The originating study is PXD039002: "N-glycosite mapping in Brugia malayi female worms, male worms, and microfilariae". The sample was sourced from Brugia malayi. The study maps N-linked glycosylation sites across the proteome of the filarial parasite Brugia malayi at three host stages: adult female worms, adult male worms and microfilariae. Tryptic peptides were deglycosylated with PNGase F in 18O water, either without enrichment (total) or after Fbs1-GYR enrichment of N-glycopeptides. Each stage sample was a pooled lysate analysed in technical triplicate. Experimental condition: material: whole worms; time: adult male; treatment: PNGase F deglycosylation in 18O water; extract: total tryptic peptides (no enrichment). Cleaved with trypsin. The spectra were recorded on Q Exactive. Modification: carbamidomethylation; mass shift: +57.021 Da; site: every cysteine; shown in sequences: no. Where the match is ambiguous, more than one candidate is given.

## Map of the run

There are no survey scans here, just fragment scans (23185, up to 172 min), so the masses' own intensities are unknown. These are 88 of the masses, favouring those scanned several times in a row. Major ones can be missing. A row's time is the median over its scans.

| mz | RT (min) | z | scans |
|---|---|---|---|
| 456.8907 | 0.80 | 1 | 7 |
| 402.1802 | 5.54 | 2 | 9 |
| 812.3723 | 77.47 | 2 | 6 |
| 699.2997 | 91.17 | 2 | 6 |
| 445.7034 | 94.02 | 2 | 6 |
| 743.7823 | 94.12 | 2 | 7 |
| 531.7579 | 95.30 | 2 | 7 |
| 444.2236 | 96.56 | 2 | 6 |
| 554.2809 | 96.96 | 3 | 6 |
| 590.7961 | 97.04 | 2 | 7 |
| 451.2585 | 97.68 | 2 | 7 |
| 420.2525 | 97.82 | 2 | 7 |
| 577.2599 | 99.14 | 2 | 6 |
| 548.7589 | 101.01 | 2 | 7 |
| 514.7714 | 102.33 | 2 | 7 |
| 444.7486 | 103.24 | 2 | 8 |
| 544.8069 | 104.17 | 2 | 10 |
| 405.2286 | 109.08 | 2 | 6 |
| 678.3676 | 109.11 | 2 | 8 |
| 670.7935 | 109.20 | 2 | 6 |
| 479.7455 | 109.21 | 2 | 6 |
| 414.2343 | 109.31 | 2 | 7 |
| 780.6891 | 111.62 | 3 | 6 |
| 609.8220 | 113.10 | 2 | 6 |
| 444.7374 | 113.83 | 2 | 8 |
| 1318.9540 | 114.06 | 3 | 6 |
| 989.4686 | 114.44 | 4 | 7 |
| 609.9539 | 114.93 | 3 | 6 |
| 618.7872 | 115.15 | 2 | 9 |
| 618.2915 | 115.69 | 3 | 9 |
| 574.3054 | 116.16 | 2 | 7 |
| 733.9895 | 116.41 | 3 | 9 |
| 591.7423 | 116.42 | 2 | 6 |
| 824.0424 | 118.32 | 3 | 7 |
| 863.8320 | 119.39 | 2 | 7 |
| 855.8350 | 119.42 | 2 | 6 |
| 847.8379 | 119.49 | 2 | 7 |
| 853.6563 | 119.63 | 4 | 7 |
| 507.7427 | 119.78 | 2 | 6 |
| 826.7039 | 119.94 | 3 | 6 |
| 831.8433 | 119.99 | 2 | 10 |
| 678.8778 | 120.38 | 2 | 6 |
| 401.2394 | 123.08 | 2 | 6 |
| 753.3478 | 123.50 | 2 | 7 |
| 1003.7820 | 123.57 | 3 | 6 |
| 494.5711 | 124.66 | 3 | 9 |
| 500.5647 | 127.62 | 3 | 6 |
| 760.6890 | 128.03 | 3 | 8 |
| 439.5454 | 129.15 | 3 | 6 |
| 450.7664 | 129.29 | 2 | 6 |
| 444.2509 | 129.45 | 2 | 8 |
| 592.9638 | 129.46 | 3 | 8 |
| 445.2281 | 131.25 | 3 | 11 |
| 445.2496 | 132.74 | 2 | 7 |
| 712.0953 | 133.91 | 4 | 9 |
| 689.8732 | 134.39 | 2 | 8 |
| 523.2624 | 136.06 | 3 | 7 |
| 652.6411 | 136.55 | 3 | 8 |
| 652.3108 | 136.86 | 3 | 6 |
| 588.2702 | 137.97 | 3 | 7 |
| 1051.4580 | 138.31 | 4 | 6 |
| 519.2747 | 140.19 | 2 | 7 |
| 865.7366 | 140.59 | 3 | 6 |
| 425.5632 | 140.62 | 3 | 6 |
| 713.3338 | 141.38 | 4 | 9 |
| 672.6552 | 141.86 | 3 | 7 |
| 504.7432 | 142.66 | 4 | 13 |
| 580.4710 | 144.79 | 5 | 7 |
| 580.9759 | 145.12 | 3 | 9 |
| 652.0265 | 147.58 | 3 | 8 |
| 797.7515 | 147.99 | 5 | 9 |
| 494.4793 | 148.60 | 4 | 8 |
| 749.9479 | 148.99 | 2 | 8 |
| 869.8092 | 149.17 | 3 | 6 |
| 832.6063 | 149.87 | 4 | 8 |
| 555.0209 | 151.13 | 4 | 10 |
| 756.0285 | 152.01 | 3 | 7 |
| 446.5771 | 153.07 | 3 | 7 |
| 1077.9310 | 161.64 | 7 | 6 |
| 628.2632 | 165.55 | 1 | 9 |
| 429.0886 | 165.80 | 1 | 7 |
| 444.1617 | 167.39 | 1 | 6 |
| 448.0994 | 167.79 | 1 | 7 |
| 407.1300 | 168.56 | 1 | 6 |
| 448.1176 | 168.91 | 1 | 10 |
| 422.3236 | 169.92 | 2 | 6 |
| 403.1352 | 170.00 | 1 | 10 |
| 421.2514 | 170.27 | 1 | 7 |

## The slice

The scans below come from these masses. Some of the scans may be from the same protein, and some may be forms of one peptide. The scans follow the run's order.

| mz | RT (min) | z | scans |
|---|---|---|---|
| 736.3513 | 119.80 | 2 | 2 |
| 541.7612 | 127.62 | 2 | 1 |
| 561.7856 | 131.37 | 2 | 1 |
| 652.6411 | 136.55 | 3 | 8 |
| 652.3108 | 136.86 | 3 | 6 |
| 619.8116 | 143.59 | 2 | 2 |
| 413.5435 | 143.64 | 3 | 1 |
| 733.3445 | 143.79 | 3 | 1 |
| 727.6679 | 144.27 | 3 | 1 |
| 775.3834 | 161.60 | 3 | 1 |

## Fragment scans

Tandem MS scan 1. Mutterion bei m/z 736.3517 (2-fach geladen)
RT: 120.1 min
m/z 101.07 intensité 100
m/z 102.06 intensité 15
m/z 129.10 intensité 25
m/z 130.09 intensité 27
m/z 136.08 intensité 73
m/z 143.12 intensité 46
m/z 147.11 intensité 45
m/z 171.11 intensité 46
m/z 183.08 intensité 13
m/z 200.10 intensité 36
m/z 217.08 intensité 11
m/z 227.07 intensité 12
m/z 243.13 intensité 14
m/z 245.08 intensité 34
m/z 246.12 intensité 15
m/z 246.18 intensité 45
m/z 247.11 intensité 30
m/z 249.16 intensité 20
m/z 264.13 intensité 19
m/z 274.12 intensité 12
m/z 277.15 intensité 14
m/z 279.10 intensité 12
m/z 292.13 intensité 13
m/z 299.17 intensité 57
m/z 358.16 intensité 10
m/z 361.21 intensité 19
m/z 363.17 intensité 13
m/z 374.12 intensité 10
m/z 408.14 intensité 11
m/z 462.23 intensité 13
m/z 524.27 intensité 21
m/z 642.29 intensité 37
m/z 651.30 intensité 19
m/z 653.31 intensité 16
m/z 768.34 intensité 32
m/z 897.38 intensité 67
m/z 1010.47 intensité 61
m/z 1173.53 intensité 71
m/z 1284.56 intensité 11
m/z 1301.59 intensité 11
Explained peaks:
101.07,Imm-Q
102.06,Imm-E
129.10,y1-H2O+
130.09,y1-NH3+
136.08,Imm-Y
143.12,a2+
147.11,y1+
171.11,b2+
200.10,int. AQ
217.08,int. ED-CO
227.07,int. ED-H2O
243.13,int. LE
245.08,int. ED
246.18,y2+
249.16,int. YL-CO
264.13,int. QY-CO
277.15,int. YL
279.10,int. YD
292.13,int. QY
299.17,b3+
358.16,int. LED
361.21,y3+
363.17,int. AQY
374.12,int. EDE
408.14,int. DEY
462.23,b4+
524.27,y4+
642.29,y10-H2O++
651.30,y10++
653.31,y5+
768.34,y6+
897.38,y7+
1010.47,y8+
1173.53,y9+
1284.56,y10-NH3+
1301.59,y10+
Matches:
1) VAQYLEDEYDVK [high, 99%]

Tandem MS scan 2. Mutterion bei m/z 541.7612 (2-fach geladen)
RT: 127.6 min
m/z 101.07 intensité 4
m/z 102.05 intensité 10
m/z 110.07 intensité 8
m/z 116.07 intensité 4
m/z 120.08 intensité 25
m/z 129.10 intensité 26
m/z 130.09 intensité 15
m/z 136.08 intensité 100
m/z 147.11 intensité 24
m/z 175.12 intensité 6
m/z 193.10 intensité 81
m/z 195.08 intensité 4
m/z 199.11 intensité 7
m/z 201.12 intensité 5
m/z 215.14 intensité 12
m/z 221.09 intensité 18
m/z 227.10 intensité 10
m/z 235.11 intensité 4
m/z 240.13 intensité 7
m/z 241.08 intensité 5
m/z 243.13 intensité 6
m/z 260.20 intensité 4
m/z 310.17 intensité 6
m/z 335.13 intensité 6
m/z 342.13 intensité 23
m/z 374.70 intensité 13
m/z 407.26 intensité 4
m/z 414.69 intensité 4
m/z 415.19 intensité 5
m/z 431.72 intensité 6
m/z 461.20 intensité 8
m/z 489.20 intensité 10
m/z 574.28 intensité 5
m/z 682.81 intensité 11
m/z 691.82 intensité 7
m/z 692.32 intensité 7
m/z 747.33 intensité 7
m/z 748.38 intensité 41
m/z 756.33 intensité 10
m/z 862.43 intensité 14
Explained peaks:
102.05,Imm-E
120.08,Imm-F
129.10,y1-H2O+
130.09,y1-NH3+
136.08,Imm-Y
147.11,y1+
193.10,a2+
199.11,int. PE-CO
221.09,b2+
227.10,int. PE
260.20,y2+
335.13,b3+
342.13,int. PED
374.70,y6++
407.26,y3+
431.72,y7++
489.20,int. PEDF
748.38,y6+
862.43,y7+
Matches:
1) GYNPEDFIK [high, 99%]

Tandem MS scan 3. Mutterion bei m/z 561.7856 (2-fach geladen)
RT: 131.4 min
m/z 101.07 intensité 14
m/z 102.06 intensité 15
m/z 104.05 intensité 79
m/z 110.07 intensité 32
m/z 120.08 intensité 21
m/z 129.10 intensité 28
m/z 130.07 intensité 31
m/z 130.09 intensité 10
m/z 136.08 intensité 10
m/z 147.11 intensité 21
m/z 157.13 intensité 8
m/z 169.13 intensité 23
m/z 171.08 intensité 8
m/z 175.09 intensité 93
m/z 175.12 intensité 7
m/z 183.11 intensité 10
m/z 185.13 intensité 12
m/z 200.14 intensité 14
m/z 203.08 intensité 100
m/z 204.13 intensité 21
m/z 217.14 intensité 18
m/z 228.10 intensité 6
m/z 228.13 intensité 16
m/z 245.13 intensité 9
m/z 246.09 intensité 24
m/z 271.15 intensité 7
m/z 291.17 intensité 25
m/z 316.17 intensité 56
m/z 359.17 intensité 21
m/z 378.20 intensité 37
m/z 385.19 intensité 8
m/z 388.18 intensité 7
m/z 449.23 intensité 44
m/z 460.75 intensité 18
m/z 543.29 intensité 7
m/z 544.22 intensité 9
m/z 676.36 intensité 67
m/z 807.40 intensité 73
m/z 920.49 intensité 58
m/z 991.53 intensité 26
Explained peaks:
104.05,Imm-M
129.10,y1-H2O+
130.09,y1-NH3+
147.11,y1+
157.13,int. AL-CO
175.09,a2+
185.13,int. AL
200.14,int. NI-CO
203.08,b2+
204.13,y2+
217.14,int. LM-CO
228.13,int. NI
245.13,int. LM
246.09,int. MN
291.17,y3+
316.17,b3+
359.17,int. LMN
378.20,y4+
449.23,y5+
460.75,y9++
544.22,b5-NH3+
676.36,y7+
807.40,y8+
920.49,y9+
991.53,y10+
Matches:
1) MALMNIASSGK [high, 99%]

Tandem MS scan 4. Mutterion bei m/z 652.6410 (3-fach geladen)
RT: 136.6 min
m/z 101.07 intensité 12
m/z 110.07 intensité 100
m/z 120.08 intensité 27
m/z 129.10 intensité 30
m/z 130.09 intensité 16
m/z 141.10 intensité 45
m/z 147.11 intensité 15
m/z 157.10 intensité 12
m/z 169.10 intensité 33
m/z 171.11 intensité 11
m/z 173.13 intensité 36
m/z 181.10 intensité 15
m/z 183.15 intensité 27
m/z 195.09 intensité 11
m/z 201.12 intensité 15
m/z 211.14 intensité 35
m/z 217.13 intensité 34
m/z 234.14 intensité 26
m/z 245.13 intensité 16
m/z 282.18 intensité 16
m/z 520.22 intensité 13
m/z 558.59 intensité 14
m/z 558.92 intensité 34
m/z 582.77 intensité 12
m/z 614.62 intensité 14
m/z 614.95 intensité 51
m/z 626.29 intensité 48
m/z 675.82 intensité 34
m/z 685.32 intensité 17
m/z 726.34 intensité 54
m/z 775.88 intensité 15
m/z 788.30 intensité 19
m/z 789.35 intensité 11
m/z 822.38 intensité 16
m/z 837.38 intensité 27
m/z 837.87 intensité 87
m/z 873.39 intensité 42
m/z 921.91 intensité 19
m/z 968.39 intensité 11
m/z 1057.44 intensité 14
Explained peaks:
101.07,Imm-Q
110.07,Imm-H
120.08,Imm-F
129.10,y1-H2O+
130.09,y1-NH3+
147.11,y1+
183.15,a2+
211.14,b2+
234.14,y2+
282.18,b3+
558.92,y14+++
614.95,y16+++
789.35,y13++
837.87,y14++
873.39,y15++
921.91,y16++
Matches:
1) LPAPFESSEHQQQQN(+0.98)SK [medium, 65%]
2) LPAPFESSEHQQ(+0.98)QQNSK [very low, 5%]
Too few site-determining ions to place the modification firmly.

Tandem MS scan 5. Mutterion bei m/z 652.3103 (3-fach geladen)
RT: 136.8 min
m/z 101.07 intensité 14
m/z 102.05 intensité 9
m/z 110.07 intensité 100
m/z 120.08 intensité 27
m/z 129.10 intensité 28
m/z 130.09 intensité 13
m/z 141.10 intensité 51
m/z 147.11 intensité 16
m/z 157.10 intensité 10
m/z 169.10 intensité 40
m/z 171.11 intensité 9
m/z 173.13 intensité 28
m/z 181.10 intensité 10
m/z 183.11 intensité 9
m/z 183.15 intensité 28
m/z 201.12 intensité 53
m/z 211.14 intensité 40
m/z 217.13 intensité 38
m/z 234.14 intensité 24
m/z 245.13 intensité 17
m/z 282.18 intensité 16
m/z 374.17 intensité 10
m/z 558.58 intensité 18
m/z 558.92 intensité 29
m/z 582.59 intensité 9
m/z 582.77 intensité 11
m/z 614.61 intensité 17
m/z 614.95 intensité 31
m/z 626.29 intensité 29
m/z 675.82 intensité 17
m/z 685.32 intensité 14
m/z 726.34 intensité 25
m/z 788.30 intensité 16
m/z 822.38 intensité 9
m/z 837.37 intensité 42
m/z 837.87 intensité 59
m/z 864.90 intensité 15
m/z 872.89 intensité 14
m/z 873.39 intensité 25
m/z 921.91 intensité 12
Explained peaks:
101.07,Imm-Q
102.05,Imm-E
110.07,Imm-H
120.08,Imm-F
129.10,y1-H2O+
130.09,y1-NH3+
147.11,y1+
183.15,a2+
211.14,b2+
234.14,y2+
282.18,b3+
374.17,int. PFE
558.58,y14+++
558.92,y14+++ 13C
614.61,y16+++
614.95,y16+++ 13C
837.37,y14++
837.87,y14++ 13C
872.89,y15++
873.39,y15++ 13C
Matches:
1) LPAPFESSEHQQQQNSK [fairly high, 90%]

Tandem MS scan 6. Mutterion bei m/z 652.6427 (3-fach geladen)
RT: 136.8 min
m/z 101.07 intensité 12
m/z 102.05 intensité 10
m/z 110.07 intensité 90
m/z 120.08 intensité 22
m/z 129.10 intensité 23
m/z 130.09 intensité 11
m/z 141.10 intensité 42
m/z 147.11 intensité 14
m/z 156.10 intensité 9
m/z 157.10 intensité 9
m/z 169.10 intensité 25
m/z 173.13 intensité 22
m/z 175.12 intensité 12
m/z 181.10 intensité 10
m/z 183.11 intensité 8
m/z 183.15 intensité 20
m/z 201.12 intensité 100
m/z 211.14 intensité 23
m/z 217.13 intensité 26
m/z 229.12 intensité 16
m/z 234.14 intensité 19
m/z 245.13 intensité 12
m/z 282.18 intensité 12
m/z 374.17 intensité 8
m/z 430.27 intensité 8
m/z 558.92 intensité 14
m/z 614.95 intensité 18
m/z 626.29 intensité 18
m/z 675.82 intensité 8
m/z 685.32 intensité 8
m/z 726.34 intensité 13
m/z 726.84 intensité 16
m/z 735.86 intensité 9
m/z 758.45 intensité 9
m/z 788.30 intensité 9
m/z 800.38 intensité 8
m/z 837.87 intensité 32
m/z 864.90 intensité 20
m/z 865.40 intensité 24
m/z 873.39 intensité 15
Explained peaks:
101.07,Imm-Q
102.05,Imm-E
110.07,Imm-H
120.08,Imm-F
129.10,y1-H2O+
130.09,y1-NH3+
147.11,y1+
183.15,a2+
211.14,b2+
234.14,y2+
282.18,b3+
374.17,int. PFE
558.92,y14+++
614.95,y16+++
837.87,y14++
873.39,y15++
Matches:
1) LPAPFESSEHQQQQN(+0.98)SK [low, 50%]

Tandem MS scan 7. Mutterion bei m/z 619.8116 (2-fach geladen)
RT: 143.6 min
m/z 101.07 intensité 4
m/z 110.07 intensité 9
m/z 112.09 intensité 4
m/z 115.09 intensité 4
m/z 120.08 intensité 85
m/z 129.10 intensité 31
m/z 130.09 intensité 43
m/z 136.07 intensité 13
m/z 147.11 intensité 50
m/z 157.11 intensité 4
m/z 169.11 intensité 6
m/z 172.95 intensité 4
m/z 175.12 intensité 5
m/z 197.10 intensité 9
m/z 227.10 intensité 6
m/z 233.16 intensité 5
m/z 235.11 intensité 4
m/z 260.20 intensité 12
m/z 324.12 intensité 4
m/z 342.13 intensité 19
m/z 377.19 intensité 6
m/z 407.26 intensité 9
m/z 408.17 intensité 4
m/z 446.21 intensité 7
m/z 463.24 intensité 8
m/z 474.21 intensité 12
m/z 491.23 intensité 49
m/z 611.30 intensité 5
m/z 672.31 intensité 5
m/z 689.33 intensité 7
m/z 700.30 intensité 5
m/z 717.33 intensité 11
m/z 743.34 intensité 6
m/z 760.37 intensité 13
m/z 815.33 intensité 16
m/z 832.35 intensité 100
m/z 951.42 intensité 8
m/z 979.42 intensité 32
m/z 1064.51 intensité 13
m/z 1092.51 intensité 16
Against scan 2, the neutral mass is about 156.10 Da heavier. Recurring here: that scan's y1+, y2+ and y3+. Moved by the same mass: that scan's b2+ to 377.19 (b3+ here), b3+ to 491.23 (b4+ here).
Explained peaks:
112.09,Imm-R-NH3
120.08,Imm-F
129.10,y1-H2O+
130.09,y1-NH3+
136.07,Imm-Y
147.11,y1+
197.10,b2-NH3+
227.10,int. PE
260.20,y2+
324.12,int. PED-H2O
342.13,int. PED
377.19,b3+
407.26,y3+
408.17,b7-NH3++
463.24,a4+
474.21,b4-NH3+
491.23,b4+
611.30,precursor-NH3++
689.33,a6+
700.30,b6-NH3+
717.33,b6+
815.33,b7-NH3+
832.35,b7+
951.42,a8+
979.42,b8+
1064.51,a9+
1092.51,b9+
Matches:
1) RGYNPEDFIK [high, 99%]

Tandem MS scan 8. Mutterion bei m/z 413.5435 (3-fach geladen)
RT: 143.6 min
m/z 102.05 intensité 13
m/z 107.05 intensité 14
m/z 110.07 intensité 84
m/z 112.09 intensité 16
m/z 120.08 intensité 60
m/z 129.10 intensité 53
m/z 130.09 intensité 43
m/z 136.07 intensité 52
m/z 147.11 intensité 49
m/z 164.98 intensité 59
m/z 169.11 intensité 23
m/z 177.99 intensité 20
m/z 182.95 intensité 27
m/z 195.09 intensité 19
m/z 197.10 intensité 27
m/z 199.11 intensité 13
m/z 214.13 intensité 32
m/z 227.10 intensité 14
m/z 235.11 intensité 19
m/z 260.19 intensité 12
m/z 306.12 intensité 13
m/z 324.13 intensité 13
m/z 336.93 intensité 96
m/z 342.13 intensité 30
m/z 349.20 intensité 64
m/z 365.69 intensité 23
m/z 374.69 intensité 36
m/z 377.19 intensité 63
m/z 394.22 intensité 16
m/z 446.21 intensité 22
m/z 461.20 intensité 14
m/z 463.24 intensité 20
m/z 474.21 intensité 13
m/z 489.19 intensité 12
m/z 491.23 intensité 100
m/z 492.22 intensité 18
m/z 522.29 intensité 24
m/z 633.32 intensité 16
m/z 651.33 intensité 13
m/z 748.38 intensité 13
Same neutral mass as scan 7, at another charge and at about the same time. The peaks in common include scan 7's b3+, b4+, y1+ and y2+.
Explained peaks:
102.05,Imm-E
112.09,Imm-R-NH3
120.08,Imm-F
129.10,y1-H2O+
130.09,y1-NH3+
136.07,Imm-Y
147.11,y1+
197.10,b2-NH3+
199.11,int. PE-CO
214.13,b2+
227.10,int. PE
260.19,y2+
342.13,int. PED
349.20,a3+
365.69,y6-H2O++
374.69,y6++
377.19,b3+
463.24,a4+
474.21,b4-NH3+
489.19,int. PEDF
491.23,b4+
522.29,y4+
633.32,y5-H2O+
651.33,y5+
748.38,y6+
Matches:
1) RGYNPEDFIK [high, 99%]

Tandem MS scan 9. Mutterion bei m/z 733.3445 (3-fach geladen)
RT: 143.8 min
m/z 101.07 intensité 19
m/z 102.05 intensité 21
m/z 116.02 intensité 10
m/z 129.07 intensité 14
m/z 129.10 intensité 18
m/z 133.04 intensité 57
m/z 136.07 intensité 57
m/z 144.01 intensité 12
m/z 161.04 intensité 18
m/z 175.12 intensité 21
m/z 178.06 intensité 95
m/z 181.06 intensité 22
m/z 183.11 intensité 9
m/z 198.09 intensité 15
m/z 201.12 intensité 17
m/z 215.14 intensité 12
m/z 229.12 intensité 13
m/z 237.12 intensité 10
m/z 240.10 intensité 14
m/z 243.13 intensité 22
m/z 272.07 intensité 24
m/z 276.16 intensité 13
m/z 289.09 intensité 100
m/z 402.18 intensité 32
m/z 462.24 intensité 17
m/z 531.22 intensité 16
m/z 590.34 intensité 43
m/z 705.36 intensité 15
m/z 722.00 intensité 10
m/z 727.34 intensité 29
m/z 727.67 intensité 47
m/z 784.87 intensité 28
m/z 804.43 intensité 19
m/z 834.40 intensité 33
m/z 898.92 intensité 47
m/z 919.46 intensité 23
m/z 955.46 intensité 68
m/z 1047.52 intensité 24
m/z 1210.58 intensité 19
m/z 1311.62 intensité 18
Explained peaks:
101.07,Imm-Q
102.05,Imm-E
133.04,a1+
136.07,Imm-Y
175.12,y1+
201.12,int. EV-CO
215.14,int. LE-CO
229.12,int. EV
243.13,int. LE
272.07,b2-NH3+
276.16,y2+
289.09,b2+
402.18,b3+
462.24,y3+
531.22,b4+
590.34,y4+
705.36,y5+
727.34,precursor-H2O+++
727.67,precursor-NH3+++
784.87,y12++
804.43,y6+
834.40,y13++
898.92,y14++
919.46,y7+
955.46,y15++
1047.52,y8+
1210.58,y9+
1311.62,y10+
Matches:
1) CQLEVEQTYQDVDKWTR [high, 99%]

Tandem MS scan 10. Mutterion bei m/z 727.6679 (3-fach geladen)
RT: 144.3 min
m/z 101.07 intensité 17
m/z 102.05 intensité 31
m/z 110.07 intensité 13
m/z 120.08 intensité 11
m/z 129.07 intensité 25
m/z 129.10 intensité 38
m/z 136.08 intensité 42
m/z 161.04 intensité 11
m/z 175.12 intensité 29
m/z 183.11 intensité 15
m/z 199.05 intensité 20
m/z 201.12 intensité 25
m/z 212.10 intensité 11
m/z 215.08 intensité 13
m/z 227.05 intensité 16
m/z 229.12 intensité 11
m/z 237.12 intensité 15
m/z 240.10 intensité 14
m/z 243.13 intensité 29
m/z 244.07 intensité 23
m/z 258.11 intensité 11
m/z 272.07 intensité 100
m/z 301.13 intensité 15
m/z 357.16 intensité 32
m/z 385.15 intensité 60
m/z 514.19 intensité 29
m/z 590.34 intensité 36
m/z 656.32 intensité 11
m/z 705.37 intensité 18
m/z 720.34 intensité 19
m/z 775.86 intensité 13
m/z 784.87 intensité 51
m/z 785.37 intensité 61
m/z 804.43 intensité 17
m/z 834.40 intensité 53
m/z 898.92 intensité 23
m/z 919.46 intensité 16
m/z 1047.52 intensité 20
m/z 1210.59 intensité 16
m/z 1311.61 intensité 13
Relative to scan 9, this peptide measures about 17.03 Da lighter. Recurring here: that scan's y5+, y6+, y7+, y8+, y9+, y12++, y13++ and y14++. Moved by the same mass: that scan's b2+ to 272.07, b3+ to 385.15, b4+ to 514.19.
Explained peaks:
101.07,Imm-Q
102.05,Imm-E
136.08,Imm-Y
175.12,y1+
201.12,int. EV-CO
229.12,int. EV
240.10,int. EQ-H2O
243.13,int. LE
244.07,a2+
258.11,int. EQ
272.07,b2+
357.16,a3+
385.15,b3+
514.19,b4+
590.34,y4+
656.32,y10++
705.37,y5+
720.34,y11++
775.86,y12-H2O++
784.87,y12++
785.37,y12++ 13C
804.43,y6+
834.40,y13++
898.92,y14++
919.46,y7+
1047.52,y8+
1210.59,y9+
Matches:
1) CQ(-17.03)LEVEQTYQDVDKWTR [medium, 75%]

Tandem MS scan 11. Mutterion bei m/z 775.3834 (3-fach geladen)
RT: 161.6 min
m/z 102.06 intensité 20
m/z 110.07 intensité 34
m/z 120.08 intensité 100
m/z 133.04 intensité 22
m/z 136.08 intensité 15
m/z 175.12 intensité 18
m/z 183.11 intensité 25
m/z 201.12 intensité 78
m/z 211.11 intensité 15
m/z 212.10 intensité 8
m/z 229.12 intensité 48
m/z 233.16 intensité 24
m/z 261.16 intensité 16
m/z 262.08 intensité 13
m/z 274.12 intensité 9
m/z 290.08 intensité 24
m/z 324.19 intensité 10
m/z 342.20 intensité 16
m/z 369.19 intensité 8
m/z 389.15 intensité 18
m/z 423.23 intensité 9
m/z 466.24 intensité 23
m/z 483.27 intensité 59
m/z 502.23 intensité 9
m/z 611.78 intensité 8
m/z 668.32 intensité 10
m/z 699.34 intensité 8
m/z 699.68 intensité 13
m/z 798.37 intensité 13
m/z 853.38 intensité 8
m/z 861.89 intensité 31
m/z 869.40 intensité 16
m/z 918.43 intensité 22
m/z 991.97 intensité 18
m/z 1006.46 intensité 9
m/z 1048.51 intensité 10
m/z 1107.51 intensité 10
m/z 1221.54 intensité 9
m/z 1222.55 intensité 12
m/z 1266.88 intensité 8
Explained peaks:
102.06,a1+
110.07,Imm-H
120.08,Imm-F
133.04,Imm-C(cam)
175.12,y1+
201.12,a2+
211.11,b2-H2O+
212.10,int. PN
229.12,b2+
233.16,int. LF-CO
261.16,int. LF
262.08,int. CE-CO
274.12,int. LC
290.08,int. CE
324.19,b3-H2O+
342.20,b3+
369.19,y3-NH3+
389.15,int. CEV
466.24,y4-NH3+
483.27,y4+
502.23,int. LCEV
699.34,y18+++
699.68,y18+++ 13C
798.37,y7+
853.38,y15-NH3++
861.89,y15++
869.40,y8+
918.43,y16++
991.97,y17++
1006.46,y9+
1048.51,y18++
1107.51,y10+
1221.54,y11+
1222.55,y11+ 13C
Matches:
1) EVLFLCEVINTHAEGEPPNR [high, 99%]

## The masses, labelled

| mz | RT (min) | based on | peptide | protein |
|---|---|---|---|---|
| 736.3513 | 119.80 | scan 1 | VAQYLEDEYDVK | bma-pygl-1 |
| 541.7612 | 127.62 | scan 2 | GYNPEDFIK | bma-pygl-1 |
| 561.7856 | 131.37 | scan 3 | MALMNIASSGK | bma-pygl-1 |
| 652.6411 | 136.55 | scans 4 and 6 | LPAPFESSEHQQQQN(+0.98)SK (uncertain) | bma-pygl-1, if the peptide is right |
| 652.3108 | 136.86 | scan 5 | LPAPFESSEHQQQQNSK | bma-pygl-1 |
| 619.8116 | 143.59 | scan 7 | RGYNPEDFIK | bma-pygl-1 |
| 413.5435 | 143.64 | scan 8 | RGYNPEDFIK | bma-pygl-1 |
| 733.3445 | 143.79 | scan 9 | CQLEVEQTYQDVDKWTR | bma-pygl-1 |
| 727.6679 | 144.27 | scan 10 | CQ(-17.03)LEVEQTYQDVDKWTR (uncertain) | bma-pygl-1, if the peptide is right |
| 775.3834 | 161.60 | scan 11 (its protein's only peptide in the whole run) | EVLFLCEVINTHAEGEPPNR | /prediction, putative (A0A4E9F2R0) (rests on one peptide) |

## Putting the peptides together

- Scans 1, 2, 3, 5, 7, 8 and 9: 6 peptides of Alpha-1,4 glucan phosphorylase (bma-pygl-1, A0A0K0JKZ9). These scans cover residues 549-560, 728-737, 787-814 and 838-854 of its 854 residues. Scans 4, 6 and 10 may belong here too.